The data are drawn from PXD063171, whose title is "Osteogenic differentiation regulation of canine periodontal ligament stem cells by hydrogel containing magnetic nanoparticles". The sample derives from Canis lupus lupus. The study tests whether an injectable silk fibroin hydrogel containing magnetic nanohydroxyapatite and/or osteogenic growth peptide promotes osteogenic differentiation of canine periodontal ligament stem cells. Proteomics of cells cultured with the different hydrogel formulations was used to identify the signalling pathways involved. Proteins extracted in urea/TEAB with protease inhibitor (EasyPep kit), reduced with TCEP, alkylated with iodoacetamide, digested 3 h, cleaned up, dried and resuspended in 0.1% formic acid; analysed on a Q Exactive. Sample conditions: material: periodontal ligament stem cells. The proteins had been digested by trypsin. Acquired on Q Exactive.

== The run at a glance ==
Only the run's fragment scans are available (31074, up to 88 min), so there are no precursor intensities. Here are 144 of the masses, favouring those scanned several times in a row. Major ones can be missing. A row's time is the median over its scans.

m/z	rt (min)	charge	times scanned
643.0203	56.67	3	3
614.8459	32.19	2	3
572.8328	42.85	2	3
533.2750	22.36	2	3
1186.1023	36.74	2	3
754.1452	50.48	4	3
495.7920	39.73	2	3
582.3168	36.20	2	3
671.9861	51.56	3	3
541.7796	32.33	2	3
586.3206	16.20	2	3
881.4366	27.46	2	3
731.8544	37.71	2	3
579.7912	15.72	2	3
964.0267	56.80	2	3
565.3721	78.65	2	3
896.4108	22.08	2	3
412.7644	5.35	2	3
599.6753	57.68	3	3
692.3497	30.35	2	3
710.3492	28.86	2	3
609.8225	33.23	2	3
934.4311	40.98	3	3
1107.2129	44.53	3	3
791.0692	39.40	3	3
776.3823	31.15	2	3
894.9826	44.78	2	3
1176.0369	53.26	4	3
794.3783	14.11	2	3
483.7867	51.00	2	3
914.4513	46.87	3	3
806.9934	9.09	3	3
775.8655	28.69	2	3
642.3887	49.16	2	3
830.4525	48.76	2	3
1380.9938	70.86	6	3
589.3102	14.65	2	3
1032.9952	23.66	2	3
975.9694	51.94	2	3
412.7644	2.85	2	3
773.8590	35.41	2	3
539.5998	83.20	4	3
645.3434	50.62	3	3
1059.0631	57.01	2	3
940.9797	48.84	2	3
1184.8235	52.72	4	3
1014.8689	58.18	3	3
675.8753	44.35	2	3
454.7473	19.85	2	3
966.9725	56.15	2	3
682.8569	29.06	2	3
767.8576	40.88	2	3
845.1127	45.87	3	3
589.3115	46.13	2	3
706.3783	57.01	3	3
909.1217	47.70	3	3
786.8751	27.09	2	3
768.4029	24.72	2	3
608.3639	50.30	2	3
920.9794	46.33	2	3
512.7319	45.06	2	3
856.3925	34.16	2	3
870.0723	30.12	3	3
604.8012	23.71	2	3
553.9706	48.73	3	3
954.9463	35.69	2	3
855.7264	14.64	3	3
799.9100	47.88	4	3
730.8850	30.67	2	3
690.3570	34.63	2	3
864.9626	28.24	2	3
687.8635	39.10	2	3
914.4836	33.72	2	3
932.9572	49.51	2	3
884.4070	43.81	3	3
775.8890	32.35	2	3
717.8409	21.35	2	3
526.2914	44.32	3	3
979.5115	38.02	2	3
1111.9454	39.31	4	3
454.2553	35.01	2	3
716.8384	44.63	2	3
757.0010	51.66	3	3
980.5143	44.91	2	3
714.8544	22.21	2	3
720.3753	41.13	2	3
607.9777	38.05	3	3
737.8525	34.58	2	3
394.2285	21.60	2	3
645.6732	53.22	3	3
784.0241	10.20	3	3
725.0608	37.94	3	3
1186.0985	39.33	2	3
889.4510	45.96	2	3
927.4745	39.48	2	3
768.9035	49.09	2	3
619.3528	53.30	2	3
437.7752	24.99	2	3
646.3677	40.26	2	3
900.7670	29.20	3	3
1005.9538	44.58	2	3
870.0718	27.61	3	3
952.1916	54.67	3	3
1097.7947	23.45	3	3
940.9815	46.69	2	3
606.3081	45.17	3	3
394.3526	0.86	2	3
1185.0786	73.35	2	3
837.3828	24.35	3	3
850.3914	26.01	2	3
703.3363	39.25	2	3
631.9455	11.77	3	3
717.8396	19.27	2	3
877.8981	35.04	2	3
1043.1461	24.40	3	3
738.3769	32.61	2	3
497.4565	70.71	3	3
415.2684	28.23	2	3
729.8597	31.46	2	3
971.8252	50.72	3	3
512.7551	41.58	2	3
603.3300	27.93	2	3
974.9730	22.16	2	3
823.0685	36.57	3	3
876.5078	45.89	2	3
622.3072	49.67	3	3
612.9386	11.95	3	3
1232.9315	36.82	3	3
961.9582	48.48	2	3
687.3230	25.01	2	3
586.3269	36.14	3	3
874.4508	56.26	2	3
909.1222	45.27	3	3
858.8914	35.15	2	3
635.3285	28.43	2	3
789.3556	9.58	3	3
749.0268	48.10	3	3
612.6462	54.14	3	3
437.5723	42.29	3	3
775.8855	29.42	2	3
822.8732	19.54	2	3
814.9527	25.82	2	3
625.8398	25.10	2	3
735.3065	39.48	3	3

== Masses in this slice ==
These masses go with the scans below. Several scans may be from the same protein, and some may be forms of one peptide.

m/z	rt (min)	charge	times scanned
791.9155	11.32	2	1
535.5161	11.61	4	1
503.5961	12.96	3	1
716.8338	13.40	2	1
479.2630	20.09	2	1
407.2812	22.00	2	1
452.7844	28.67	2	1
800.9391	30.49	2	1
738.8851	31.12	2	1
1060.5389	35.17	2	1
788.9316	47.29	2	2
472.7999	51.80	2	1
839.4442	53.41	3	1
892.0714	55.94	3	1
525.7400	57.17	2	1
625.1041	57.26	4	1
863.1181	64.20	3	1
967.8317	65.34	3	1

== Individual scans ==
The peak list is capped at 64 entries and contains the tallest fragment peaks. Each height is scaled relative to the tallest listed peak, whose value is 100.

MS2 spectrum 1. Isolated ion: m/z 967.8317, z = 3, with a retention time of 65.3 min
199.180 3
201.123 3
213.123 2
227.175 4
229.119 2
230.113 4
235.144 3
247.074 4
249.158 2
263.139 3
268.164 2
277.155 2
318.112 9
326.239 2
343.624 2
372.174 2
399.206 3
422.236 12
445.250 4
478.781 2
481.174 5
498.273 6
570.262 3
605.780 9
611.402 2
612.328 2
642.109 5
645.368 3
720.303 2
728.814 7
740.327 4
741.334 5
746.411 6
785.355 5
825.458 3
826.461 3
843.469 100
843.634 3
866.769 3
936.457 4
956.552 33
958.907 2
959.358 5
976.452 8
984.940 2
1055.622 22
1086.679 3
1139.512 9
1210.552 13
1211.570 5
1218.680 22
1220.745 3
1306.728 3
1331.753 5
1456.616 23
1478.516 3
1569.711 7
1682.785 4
Matched peaks: 445.250 y(4); 645.368 y(6) +SI; 746.411 y(7) +T; 843.469 y(8) +P; 422.236 y(8)++; 956.552 y(9) +L; 478.781 y(9)++; 1055.622 y(10) +V; 1218.680 y(11) +Y; 1331.753 y(12) +L; 268.164 b(3) +GPL; 399.206 b(4) +M; 498.273 b(5) +V; 976.452 b(9); 1139.512 b(10) +Y; 1210.552 b(11) +A; 1456.616 b(13) +MD; 1569.711 b(14) +L; 1682.785 b(15) +L; 825.458 y(8)-H2O; 199.180 internal LL-CO; 201.123 internal SI; 227.175 internal LL; 229.119 internal DL; 235.144 internal YV-CO; 247.074 internal MD; 249.158 internal LY-CO; 263.139 internal YV; 277.155 internal LY; 318.112 internal AMD; 481.174 internal YAMD; 826.461 y(8)-H2O isotope
Peptide matches:
1. GPLMVNSNYYAMDLLYVLPTSIQAAR isolated at M+1	98%
Source protein: carnitine O-palmitoyltransferase (CPT1A, A0A8C0S023)

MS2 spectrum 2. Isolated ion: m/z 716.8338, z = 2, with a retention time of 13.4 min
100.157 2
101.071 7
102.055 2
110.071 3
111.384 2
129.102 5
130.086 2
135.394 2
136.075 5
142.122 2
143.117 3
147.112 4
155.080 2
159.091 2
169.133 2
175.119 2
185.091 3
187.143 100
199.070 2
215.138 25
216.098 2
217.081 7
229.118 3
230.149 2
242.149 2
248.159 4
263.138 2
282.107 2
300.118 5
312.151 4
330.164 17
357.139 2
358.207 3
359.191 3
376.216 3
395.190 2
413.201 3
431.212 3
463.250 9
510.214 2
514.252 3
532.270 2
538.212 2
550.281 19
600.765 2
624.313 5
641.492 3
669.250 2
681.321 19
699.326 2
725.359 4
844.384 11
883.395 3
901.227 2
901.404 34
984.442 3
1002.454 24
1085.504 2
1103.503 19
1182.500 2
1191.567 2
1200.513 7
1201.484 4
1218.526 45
Matched peaks: 147.112 y(1) +K; 248.159 y(2) +T; 376.216 y(3) +Q; 463.250 y(4) +S; 550.281 y(5) +S; 681.321 y(6) +M; 844.384 y(7) +Y; 901.404 y(8) +G; 1002.454 y(9) +T; 1103.503 y(10) +T; 1218.526 y(11) +D; 215.138 b(2) +TL; 330.164 b(3) +D; 431.212 b(4) +T; 129.102 y(1)-H2O; 130.086 y(1)-NH3; 230.149 y(2)-H2O; 358.207 y(3)-H2O; 359.191 y(3)-NH3; 984.442 y(9)-H2O; 1200.513 y(11)-H2O; 600.765 y(11)-H2O++; 312.151 b(3)-H2O; 413.201 b(4)-H2O; 514.252 b(5)-H2O; 187.143 a(2); 199.070 internal DT-H2O; 216.098 internal SQ; 217.081 internal DT; 229.118 internal LD; 101.071 Imm-Q; 136.075 Imm-Y
Peptide matches:
1. TLDTTGYMSSQTK	99%
Source protein: carnitine O-palmitoyltransferase (CPT1A, A0A8C0S023)

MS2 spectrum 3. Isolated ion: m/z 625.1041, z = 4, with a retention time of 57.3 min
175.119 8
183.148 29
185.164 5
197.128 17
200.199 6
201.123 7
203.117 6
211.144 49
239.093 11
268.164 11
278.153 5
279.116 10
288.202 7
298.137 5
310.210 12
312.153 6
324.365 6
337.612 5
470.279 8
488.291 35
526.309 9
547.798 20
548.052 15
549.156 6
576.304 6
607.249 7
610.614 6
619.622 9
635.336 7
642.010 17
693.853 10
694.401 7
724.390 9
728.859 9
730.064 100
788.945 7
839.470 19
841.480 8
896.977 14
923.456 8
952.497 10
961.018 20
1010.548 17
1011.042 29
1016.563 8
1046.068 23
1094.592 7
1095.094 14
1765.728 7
Matched peaks: 278.153 y(2) +MK; 488.291 y(4) +PL; 268.164 y(7)+++ +SVK; 788.945 y(13)++; 839.470 y(14)++ +T; 896.977 y(15)++ +D; 961.018 y(16)++ +Q; 1010.548 y(17)++ +V; 1046.068 y(18)++ +A; 1094.592 y(19)++ +P; 730.064 y(19)+++; 547.798 y(19)++++; 211.144 b(2) +LP; 310.210 b(3) +V; 470.279 y(4)-H2O; 952.497 y(16)-NH3++; 183.148 a(2); 197.128 internal PV; 201.123 internal TV; 548.052 y(19)++++ isotope; 1011.042 y(17)++ isotope; 1095.094 y(19)++ isotope
Peptide matches:
1. LPVPAVQDTVNRYLESVKPLMK	99%
Source protein: carnitine O-palmitoyltransferase (CPT1A, A0A8C0S023)

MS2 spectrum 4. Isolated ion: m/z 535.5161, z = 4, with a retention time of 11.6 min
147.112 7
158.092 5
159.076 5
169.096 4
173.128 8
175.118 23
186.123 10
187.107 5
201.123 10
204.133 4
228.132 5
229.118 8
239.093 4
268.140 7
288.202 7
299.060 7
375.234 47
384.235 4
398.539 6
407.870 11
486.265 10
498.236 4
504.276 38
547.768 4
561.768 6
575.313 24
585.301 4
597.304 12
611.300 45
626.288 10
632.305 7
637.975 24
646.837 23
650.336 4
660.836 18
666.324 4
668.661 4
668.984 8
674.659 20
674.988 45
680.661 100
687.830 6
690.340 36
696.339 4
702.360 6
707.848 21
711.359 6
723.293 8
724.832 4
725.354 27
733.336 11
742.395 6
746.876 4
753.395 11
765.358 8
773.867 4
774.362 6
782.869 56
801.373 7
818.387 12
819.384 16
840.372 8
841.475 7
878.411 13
Matched peaks: 175.118 y(1) +R; 288.202 y(2) +L; 375.234 y(3) +S; 504.276 y(4) +E; 575.313 y(5) +A; 690.340 y(6) +D; 819.384 y(7) +E; 650.336 y(11)++; 707.848 y(12)++ +D; 765.358 y(13)++ +D; 878.411 y(15)++ +PE; 637.975 y(16)+++ +R; 680.661 y(17)+++ +Q; 228.132 b(2) +VQ; 384.235 b(3) +R; 725.354 b(6) +PED; 611.300 b(10)++; 407.870 b(10)+++; 660.836 b(11)++ +V; 782.869 b(13)++ +ED; 818.387 b(14)++ +A; 158.092 y(1)-NH3; 486.265 y(4)-H2O; 801.373 y(7)-H2O; 773.867 b(13)-H2O++; 774.362 b(13)-NH3++; 173.128 internal SL-CO; 201.123 internal SL; 229.118 internal VE
Peptide matches:
1. VQRPEDDRPQVEDAESLR	99%
Source protein: Pyridoxal-dependent decarboxylase domain-containing protein 1 (PDXDC1, A0A8C0Q077)

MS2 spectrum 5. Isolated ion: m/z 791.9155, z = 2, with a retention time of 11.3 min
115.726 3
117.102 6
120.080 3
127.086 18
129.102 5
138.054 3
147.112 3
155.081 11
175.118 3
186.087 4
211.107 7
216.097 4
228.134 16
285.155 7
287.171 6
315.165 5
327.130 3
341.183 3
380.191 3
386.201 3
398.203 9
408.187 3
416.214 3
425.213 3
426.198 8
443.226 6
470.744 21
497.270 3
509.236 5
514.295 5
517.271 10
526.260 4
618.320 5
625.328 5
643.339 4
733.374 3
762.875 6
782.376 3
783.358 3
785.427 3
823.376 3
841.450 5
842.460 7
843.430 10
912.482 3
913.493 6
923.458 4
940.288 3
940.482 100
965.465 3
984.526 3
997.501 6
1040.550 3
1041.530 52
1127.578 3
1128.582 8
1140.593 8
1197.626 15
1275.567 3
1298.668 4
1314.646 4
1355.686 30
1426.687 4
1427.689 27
Matched peaks: 175.118 y(1) +R; 517.271 y(5); 618.320 y(6) +T; 843.430 y(8) +PQ; 940.482 y(9) +P; 470.744 y(9)++; 1041.530 y(10) +T; 1140.593 y(11) +V; 1197.626 y(12) +G; 1298.668 y(13) +T; 1355.686 y(14) +G; 228.134 b(2) +VQ; 285.155 b(3) +G; 386.201 b(4) +T; 443.226 b(5) +G; 643.339 b(7) +VT; 923.458 y(9)-NH3; 733.374 y(15)-H2O++; 211.107 b(2)-NH3; 425.213 b(5)-H2O; 426.198 b(5)-NH3; 625.328 b(7)-H2O; 186.087 internal QG; 216.097 internal GTG; 315.165 internal GTGV
Peptide matches:
1. VQGTGVTPPQTPSGTR	99%
Source protein: Pyridoxal-dependent decarboxylase domain-containing protein 1 (PDXDC1, A0A8C0Q077)

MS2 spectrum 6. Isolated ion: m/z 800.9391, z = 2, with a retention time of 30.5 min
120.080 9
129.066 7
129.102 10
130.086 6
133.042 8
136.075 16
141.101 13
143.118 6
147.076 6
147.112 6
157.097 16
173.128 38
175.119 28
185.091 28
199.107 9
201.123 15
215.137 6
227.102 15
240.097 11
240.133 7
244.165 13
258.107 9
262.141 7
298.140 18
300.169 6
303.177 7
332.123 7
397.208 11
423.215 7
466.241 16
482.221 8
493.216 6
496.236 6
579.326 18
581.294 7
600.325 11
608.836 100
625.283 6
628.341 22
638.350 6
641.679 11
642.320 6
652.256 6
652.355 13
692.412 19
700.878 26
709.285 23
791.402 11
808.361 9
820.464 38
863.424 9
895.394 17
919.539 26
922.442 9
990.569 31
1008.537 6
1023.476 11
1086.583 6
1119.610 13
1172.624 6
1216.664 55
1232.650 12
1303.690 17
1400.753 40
Matched peaks: 175.119 y(1) +R; 303.177 y(2) +Q; 466.241 y(3) +Y; 579.326 y(4) +L; 692.412 y(5) +I; 820.464 y(6) +Q; 919.539 y(7) +V; 990.569 y(8) +A; 1119.610 y(9) +E; 1216.664 y(10) +P; 608.836 y(10)++; 1303.690 y(11) +S; 652.355 y(11)++; 1400.753 y(12) +P; 700.878 y(12)++; 201.123 b(2) +TV; 600.325 y(10)-NH3++; 173.128 a(2); 157.097 internal PS-CO; 185.091 internal PS; 199.107 internal PE-CO; 227.102 internal PE; 298.140 internal PEA; 397.208 internal PEAV; 482.221 internal PSPEA; 581.294 internal PSPEAV; 638.350 internal PEAVQI; 136.075 Imm-Y
Peptide matches:
1. TVPSPEAVQILYQR	99%
Source protein: Uronyl 2-sulfotransferase (UST, A0A8I3NUZ7)

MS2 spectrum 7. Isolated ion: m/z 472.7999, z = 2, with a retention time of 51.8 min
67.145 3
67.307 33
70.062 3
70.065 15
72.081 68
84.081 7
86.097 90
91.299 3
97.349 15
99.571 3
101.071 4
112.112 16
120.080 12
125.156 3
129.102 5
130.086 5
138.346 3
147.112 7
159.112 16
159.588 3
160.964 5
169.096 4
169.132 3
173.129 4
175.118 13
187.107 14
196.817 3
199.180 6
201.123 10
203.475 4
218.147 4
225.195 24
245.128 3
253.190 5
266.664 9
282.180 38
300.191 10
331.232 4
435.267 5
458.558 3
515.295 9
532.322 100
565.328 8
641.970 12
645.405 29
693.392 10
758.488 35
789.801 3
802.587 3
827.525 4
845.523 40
Matched peaks: 175.118 y(1) +R; 435.267 y(3) +FL; 532.322 y(4) +P; 266.664 y(4)++; 645.405 y(5) +L; 758.488 y(6) +L; 845.523 y(7) +S; 187.107 b(2) +VS; 300.191 b(3) +L; 515.295 y(4)-NH3; 169.096 b(2)-H2O; 282.180 b(3)-H2O; 159.112 a(2); 173.129 internal SL-CO; 201.123 internal SL; 245.128 internal PF; 70.065 Imm-P; 72.081 Imm-V; 86.097 Imm-L/I; 120.080 Imm-F
Peptide matches:
1. VSLLPFLR	99%
Source protein: Uronyl 2-sulfotransferase (UST, A0A8I3NUZ7)

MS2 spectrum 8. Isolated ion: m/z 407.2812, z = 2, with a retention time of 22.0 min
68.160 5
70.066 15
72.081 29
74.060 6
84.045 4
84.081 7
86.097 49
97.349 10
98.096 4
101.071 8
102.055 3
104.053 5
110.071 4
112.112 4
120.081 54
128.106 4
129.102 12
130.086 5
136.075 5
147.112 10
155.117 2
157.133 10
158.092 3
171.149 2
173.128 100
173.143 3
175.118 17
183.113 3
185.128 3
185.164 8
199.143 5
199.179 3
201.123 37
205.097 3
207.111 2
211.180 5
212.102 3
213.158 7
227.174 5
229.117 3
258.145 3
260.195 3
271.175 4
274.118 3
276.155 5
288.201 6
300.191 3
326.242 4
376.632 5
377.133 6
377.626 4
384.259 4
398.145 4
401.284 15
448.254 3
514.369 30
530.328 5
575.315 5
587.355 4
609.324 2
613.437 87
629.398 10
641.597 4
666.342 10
Matched peaks: 175.118 y(1) +R; 288.201 y(2) +L; 401.284 y(3) +L; 514.369 y(4) +L; 613.437 y(5) +V; 201.123 b(2) +TV; 300.191 b(3) +V; 158.092 y(1)-NH3; 271.175 y(2)-NH3; 384.259 y(3)-NH3; 183.113 b(2)-H2O; 74.060 a(1); 173.128 a(2); 171.149 internal VV-CO; 185.164 internal VL-CO; 199.143 internal VV; 199.179 internal LL-CO; 213.158 internal VL; 227.174 internal LL; 326.242 internal VLL; 72.081 Imm-V; 86.097 Imm-L/I
Peptide matches:
1. TVVLLLR	99%
Source protein: Uronyl 2-sulfotransferase (UST, A0A8I3NUZ7)

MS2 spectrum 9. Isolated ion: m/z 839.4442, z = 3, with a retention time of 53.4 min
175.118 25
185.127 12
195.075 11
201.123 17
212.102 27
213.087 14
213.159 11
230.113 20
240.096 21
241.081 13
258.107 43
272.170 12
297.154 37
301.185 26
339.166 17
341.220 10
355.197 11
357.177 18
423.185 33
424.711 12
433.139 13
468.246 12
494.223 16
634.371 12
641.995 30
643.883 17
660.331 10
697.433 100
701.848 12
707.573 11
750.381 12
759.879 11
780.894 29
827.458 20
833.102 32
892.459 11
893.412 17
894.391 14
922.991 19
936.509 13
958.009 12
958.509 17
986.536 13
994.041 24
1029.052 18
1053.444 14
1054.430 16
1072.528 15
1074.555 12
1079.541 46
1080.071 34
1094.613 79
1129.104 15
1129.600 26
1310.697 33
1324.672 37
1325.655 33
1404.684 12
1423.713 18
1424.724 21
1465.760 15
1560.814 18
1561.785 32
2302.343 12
Matched peaks: 175.118 y(1) +R; 697.433 y(7); 1094.613 y(10) +PNW; 1324.672 y(12) +DD; 1423.713 y(13) +V; 1560.814 y(14) +H; 780.894 y(14)++; 958.009 y(18)++; 1029.052 y(20)++ +AA; 1129.104 y(22)++ +VT; 258.107 b(2) +QE; 357.177 b(3) +V; 240.096 b(2)-H2O; 241.081 b(2)-NH3; 339.166 b(3)-H2O; 936.509 b(10)-H2O; 1074.555 b(11)-NH3; 701.848 b(14)-H2O++; 750.381 b(15)-H2O++; 230.113 a(2); 833.102 prec-NH3+++; 201.123 internal VT; 212.102 internal PN; 213.087 internal DP; 958.509 y(18)++ isotope; 1129.600 y(22)++ isotope; 1424.724 y(13) isotope
Peptide matches:
1. QEVTAAAGLLHVDDPNWPGIGVVR isolated at M+2	90%
Source protein: Pyridoxal-dependent decarboxylase domain-containing protein 1 (PDXDC1, A0A8C0Q077)

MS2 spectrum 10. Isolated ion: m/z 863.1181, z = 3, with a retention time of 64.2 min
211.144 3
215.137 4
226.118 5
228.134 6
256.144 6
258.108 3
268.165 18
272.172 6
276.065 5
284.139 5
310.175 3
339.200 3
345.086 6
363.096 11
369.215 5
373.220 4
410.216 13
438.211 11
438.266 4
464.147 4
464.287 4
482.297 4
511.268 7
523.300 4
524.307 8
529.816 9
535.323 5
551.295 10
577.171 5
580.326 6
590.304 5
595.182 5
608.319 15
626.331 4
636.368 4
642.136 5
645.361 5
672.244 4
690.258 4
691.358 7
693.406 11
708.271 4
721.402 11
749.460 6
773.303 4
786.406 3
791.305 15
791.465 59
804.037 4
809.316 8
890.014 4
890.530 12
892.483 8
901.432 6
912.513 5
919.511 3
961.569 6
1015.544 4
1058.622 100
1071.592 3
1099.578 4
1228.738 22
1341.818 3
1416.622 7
Matched peaks: 310.175 y(2) +YK; 524.307 y(4) +TL; 791.465 y(7) +PAV; 890.530 y(8) +V; 961.569 y(9) +A; 1058.622 y(10) +P; 529.816 y(10)++; 1228.738 y(12) +GL; 1341.818 y(13) +L; 890.014 y(17)++; 276.065 b(2) +C(cam)D; 363.096 b(3) +S; 595.182 b(5) +MT; 708.271 b(6) +L; 809.316 b(7) +T; 1416.622 b(13); 339.200 y(6)-NH3++; 345.086 b(3)-H2O; 577.171 b(5)-H2O; 690.258 b(6)-H2O; 791.305 b(7)-H2O; 211.144 internal LP; 215.137 internal TL; 256.144 internal PW-CO; 268.165 internal GLP; 284.139 internal PW; 369.215 internal LTPG; 438.211 internal PGPW; 482.297 internal PAVTL; 535.323 internal PAVPAV; 551.295 internal PGPWL; 608.319 internal PGPWLG; 645.361 internal PAVTLY
Peptide matches:
1. C(cam)DSMTLTPGPWLGLPAVPAVTLYK	99%
Source protein: Pyridoxal-dependent decarboxylase domain-containing protein 1 (PDXDC1, A0A8C0Q077)

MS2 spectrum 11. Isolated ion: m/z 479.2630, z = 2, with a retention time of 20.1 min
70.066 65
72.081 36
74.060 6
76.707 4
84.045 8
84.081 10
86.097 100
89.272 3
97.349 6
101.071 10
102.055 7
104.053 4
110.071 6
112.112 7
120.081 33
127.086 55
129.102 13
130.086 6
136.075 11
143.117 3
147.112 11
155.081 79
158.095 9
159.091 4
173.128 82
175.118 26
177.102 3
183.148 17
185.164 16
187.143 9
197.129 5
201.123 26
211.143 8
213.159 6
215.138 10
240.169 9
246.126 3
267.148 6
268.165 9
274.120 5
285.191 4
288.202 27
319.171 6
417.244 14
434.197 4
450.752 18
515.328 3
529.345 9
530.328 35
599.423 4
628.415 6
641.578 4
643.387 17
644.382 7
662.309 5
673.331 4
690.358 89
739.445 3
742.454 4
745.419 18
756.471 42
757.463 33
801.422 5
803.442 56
Matched peaks: 175.118 y(1) +R; 288.202 y(2) +L; 417.244 y(3) +E; 530.328 y(4) +L; 690.358 y(5) +C(cam); 803.442 y(6) +L; 450.752 y(7)++ +P; 155.081 b(2) +GP; 268.165 b(3) +L; 673.331 y(5)-NH3; 127.086 a(2); 240.169 a(3); 183.148 internal PL-CO; 211.143 internal PL; 246.126 internal LC(cam)-CO; 274.120 internal LC(cam); 70.066 Imm-P; 84.045 Imm-E-H2O; 86.097 Imm-L/I; 102.055 Imm-E
Peptide matches:
1. GPLC(cam)LELR	99%
Source protein: TGF-beta family profile domain-containing protein (A0A8C0P963)

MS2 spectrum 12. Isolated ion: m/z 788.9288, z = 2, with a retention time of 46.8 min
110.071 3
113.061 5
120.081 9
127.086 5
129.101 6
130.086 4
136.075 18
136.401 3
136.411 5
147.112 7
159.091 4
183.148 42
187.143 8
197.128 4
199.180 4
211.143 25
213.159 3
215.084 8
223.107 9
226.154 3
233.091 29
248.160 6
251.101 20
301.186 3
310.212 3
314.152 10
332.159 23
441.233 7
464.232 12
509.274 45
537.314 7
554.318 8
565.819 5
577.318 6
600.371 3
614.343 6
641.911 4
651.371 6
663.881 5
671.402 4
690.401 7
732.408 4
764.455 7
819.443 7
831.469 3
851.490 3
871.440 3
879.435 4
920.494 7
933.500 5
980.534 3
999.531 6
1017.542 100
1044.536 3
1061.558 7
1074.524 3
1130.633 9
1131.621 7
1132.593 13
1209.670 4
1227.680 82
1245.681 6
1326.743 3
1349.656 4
Matched peaks: 147.112 y(1) +K; 301.186 y(3) +GP; 600.371 y(6) +VSL; 671.402 y(7) +A; 933.500 y(9) +DF; 1061.558 y(10) +Q; 1132.593 y(11) +A; 1245.681 y(12) +L; 233.091 b(2) +MT; 332.159 b(3) +V; 129.101 y(1)-H2O; 130.086 y(1)-NH3; 226.154 y(2)-H2O; 1044.536 y(10)-NH3; 1227.680 y(12)-H2O; 614.343 y(12)-H2O++; 1326.743 y(13)-H2O; 663.881 y(13)-H2O++; 215.084 b(2)-H2O; 314.152 b(3)-H2O; 120.081 Imm-F
Peptide matches:
1. MTVLAQDFAVSLGPK	90%
Source protein: carnitine O-palmitoyltransferase (CPT1A, A0A8C0S023)
Probable co-eluting peptide: YSVPLPTELISETK/2 at m/z 788.93, with 248.160 y(2); 251.101 b(2); 464.232 y(4); 577.318 y(5); 690.401 y(6); 819.443 y(7); 920.494 y(8); 1017.542 y(9); 1130.633 y(10)

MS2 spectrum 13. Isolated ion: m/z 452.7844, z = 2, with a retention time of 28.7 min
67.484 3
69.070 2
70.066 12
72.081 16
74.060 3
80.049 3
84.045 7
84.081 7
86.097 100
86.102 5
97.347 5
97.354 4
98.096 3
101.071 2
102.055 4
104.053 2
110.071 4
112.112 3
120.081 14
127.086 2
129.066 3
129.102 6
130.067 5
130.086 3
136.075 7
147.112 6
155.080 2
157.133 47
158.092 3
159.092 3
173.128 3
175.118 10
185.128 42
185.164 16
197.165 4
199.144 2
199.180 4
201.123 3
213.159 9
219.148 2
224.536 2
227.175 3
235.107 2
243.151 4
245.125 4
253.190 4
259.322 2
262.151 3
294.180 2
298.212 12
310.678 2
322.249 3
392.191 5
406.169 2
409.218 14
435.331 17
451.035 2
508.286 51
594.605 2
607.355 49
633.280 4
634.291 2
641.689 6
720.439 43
Matched peaks: 175.118 y(1) +R; 262.151 y(2) +S; 409.218 y(3) +F; 508.286 y(4) +V; 607.355 y(5) +V; 720.439 y(6) +L; 185.128 b(2) +AL; 298.212 b(3) +L; 158.092 y(1)-NH3; 245.125 y(2)-NH3; 392.191 y(3)-NH3; 157.133 a(2); 185.164 internal LV-CO; 199.144 internal VV; 199.180 internal LL-CO; 213.159 internal LV; 227.175 internal LL; 235.107 internal FS; 72.081 Imm-V; 86.097 Imm-L/I; 120.081 Imm-F
Peptide matches:
1. ALLVVFSR	99%
Source protein: TGF-beta family profile domain-containing protein (A0A8C0P963)

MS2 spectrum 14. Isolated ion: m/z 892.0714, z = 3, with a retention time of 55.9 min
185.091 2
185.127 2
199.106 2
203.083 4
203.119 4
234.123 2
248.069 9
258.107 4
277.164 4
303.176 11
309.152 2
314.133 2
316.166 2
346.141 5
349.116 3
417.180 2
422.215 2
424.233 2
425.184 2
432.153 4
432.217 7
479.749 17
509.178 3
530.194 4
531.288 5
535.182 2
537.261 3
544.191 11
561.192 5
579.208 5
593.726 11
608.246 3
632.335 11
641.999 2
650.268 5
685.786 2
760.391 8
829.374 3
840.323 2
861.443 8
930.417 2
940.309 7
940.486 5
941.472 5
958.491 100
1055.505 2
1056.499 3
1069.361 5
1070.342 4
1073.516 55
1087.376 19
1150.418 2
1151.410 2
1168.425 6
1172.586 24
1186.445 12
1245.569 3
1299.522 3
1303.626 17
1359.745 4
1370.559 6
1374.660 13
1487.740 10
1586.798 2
Matched peaks: 303.176 y(2) +QR; 432.217 y(3) +E; 531.288 y(4) +V; 632.335 y(5) +T; 760.391 y(6) +Q; 861.443 y(7) +T; 958.491 y(8) +P; 479.749 y(8)++; 1073.516 y(9) +D; 537.261 y(9)++; 1172.586 y(10) +V; 1303.626 y(11) +M; 1374.660 y(12) +A; 1487.740 y(13) +L; 248.069 b(2) +SC(cam); 349.116 b(3) +T; 579.208 b(5) +TE; 940.309 b(8) +SC(cam)N; 1087.376 b(9) +F; 1186.445 b(10) +V; 1299.522 b(11) +L; 1370.559 b(12) +A; 422.215 y(7)-H2O++; 940.486 y(8)-H2O; 941.472 y(8)-NH3; 1055.505 y(9)-H2O; 1056.499 y(9)-NH3; 432.153 b(4)-H2O; 561.192 b(5)-H2O; 1069.361 b(9)-H2O; 1070.342 b(9)-NH3; 1168.425 b(10)-H2O; 185.127 internal LA; 199.106 internal PT; 203.083 internal AM; 258.107 internal EQ; 314.133 internal DPT; 316.166 internal LAM; 346.141 internal MVD; 417.180 internal AMVD; 509.178 internal SC(cam)NF
Peptide matches:
1. SC(cam)TTESC(cam)NFVLAMVDPTQTVEQR isolated at M+1	99%
Source protein: carnitine O-palmitoyltransferase (CPT1A, A0A8C0S023)

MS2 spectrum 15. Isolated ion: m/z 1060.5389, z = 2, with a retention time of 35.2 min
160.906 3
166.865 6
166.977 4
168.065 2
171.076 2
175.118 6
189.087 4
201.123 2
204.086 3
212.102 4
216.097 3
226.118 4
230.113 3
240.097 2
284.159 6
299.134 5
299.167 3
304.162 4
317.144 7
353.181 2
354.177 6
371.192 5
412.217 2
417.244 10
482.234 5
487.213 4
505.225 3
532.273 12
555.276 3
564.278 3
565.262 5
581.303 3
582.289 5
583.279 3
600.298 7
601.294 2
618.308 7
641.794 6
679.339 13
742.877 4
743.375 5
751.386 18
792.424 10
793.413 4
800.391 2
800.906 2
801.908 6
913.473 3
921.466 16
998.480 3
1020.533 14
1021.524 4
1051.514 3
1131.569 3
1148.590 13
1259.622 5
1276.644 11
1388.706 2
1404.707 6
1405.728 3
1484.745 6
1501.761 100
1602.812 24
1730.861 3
Matched peaks: 175.118 y(1) +R; 304.162 y(2) +E; 417.244 y(3) +L; 532.273 y(4) +D; 679.339 y(5) +F; 792.424 y(6) +L; 921.466 y(7) +E; 1020.533 y(8) +V; 1148.590 y(9) +Q; 1276.644 y(10) +Q; 1404.707 y(11) +Q; 1501.761 y(12) +P; 751.386 y(12)++; 1602.812 y(13) +T; 801.908 y(13)++; 1730.861 y(14) +Q; 201.123 b(2) +LS; 618.308 b(6); 1131.569 y(9)-NH3; 1259.622 y(10)-NH3; 1484.745 y(12)-NH3; 742.877 y(12)-NH3++; 284.159 b(3)-H2O; 371.192 b(4)-H2O; 600.298 b(6)-H2O; 1051.514 prec-NH3++; 171.076 internal ST-H2O; 189.087 internal ST; 212.102 internal QT-H2O; 216.097 internal SQ; 226.118 internal PQ; 230.113 internal QT; 299.134 internal TSQ-H2O; 317.144 internal TSQ; 354.177 internal PQQ; 482.234 internal PQQQ; 505.225 internal ELFD; 581.303 internal PQQQV; 743.375 y(12)-NH3++ isotope
Peptide matches:
1. LSTSQTPQQQVELFDLER isolated at M+1	99%
Source protein: carnitine O-palmitoyltransferase (CPT1A, A0A8C0S023)

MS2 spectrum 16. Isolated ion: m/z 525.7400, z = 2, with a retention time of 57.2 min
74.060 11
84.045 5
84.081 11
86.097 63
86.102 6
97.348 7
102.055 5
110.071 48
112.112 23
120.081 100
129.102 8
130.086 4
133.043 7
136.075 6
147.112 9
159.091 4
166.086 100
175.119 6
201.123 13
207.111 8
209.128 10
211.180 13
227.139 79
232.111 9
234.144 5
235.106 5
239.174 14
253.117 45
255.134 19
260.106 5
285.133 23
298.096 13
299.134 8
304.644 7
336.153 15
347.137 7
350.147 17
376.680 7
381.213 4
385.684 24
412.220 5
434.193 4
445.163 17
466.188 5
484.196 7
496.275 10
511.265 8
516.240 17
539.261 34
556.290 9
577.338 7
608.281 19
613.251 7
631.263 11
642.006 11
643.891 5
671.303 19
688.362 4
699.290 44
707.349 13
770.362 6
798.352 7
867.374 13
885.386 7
Matched peaks: no assignments
Peptide matches: none found

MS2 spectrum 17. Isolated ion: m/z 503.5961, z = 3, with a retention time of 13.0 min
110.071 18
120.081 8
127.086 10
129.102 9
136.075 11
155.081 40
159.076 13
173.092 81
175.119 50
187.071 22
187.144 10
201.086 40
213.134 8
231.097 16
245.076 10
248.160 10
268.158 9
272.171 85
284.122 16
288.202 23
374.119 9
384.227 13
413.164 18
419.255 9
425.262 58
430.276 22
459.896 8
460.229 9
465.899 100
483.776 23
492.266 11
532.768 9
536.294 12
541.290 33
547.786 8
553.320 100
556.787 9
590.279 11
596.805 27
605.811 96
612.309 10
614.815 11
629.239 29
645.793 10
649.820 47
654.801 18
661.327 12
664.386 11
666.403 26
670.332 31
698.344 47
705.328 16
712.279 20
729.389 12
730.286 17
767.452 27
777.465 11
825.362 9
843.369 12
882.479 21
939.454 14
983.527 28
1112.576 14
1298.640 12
Matched peaks: 175.119 y(1) +R; 288.202 y(2) +I; 425.262 y(3) +H; 213.134 y(3)++; 553.320 y(4) +Q; 666.403 y(5) +I; 767.452 y(6) +T; 384.227 y(6)++; 882.479 y(7) +D; 983.527 y(8) +T; 492.266 y(8)++; 1112.576 y(9) +E; 556.787 y(9)++; 1298.640 y(11) +GE; 649.820 y(11)++; 698.344 y(12)++ +P; 465.899 y(12)+++; 843.369 b(8); 536.294 y(4)-NH3; 547.786 y(9)-H2O++; 612.309 y(10)-H2O++; 825.362 b(8)-H2O; 284.122 internal PGE; 413.164 internal PGEE; 629.239 internal PGEETD; 110.071 Imm-H
Peptide matches:
1. IPGEETDTIQHIR	99%
Source protein: carnitine O-palmitoyltransferase (CPT1A, A0A8C0S023)

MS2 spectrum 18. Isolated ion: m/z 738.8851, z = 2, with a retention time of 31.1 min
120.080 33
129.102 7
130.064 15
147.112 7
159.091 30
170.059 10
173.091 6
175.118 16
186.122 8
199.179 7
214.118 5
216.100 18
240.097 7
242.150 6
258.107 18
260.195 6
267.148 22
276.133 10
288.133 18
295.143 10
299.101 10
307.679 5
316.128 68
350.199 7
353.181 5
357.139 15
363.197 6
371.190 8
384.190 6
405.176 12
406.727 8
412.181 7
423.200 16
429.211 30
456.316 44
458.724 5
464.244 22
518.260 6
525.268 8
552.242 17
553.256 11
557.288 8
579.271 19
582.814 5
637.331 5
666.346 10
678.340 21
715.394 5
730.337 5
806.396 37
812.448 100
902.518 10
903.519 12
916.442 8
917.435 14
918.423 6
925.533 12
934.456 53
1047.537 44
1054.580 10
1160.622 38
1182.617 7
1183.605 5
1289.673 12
Matched peaks: 147.112 y(1) +K; 260.195 y(2) +L; 456.316 y(4) +PV; 715.394 y(7) +GSD; 812.448 y(8) +P; 406.727 y(8)++; 925.533 y(9) +L; 1054.580 y(10) +E; 295.143 b(2) +FF; 423.200 b(3) +Q; 552.242 b(4) +E; 129.102 y(1)-H2O; 582.814 y(11)-H2O++; 267.148 a(2); 353.181 internal QEL-H2O; 357.139 internal PGSD; 371.190 internal QEL; 405.176 internal FQE; 518.260 internal FQEL; 553.256 internal PGSDPV; 120.080 Imm-F
Peptide matches:
1. FFQELPGSDPVLK	90%
Source protein: Pyridoxal-dependent decarboxylase domain-containing protein 1 (PDXDC1, A0A8C0Q077)
Probable co-eluting peptide: WELLQQVDTSTR/2 at m/z 738.38, with 175.118 y(1); 316.128 b(2); 363.197 y(3); 429.211 b(3); 464.244 y(4); 579.271 y(5); 678.340 y(6); 806.396 y(7); 934.456 y(8); 1047.537 y(9); 1160.622 y(10)

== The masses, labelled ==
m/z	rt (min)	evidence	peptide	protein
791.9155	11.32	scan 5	VQGTGVTPPQTPSGTR	PDXDC1
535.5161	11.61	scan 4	VQRPEDDRPQVEDAESLR	PDXDC1
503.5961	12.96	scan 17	IPGEETDTIQHIR	CPT1A
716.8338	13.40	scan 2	TLDTTGYMSSQTK	CPT1A
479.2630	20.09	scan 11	GPLC(cam)LELR	TGF-beta family profile domain-containing protein (A0A8C0P963)
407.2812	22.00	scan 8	TVVLLLR	UST
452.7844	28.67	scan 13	ALLVVFSR	TGF-beta family profile domain-containing protein (A0A8C0P963)
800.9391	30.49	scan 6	TVPSPEAVQILYQR	UST
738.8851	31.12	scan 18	FFQELPGSDPVLK	PDXDC1
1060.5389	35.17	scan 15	LSTSQTPQQQVELFDLER isolated at M+1	CPT1A
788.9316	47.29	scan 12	MTVLAQDFAVSLGPK	CPT1A
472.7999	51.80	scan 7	VSLLPFLR	UST
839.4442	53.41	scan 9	QEVTAAAGLLHVDDPNWPGIGVVR isolated at M+2	PDXDC1
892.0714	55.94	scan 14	SC(cam)TTESC(cam)NFVLAMVDPTQTVEQR isolated at M+1	CPT1A
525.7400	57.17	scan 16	unassigned	-
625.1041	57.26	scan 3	LPVPAVQDTVNRYLESVKPLMK	CPT1A
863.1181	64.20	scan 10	C(cam)DSMTLTPGPWLGLPAVPAVTLYK	PDXDC1
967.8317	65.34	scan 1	GPLMVNSNYYAMDLLYVLPTSIQAAR isolated at M+1	CPT1A

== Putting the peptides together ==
- Scans 1, 2, 3, 12, 14, 15 and 17: 7 peptides of carnitine O-palmitoyltransferase (CPT1A, A0A8C0S023). These scans cover residues 90-102, 174-195, 202-216, 246-271, 317-329, 607-629 and 684-701 of its 773 residues.
- Scans 4, 5, 9, 10 and 18: 5 peptides of Pyridoxal-dependent decarboxylase domain-containing protein 1 (PDXDC1, A0A8C0Q077). These scans cover residues 265-288, 367-379, 474-497, 654-669 and 744-761 of its 761 residues.
- Scans 6, 7 and 8: 3 peptides of Uronyl 2-sulfotransferase (UST, A0A8I3NUZ7). These scans cover residues 36-43, 118-124 and 328-341 of its 439 residues.
- Scans 11 and 13: 2 peptides of TGF-beta family profile domain-containing protein (A0A8C0P963). These scans cover residues 211-218 and 267-274 of its 465 residues.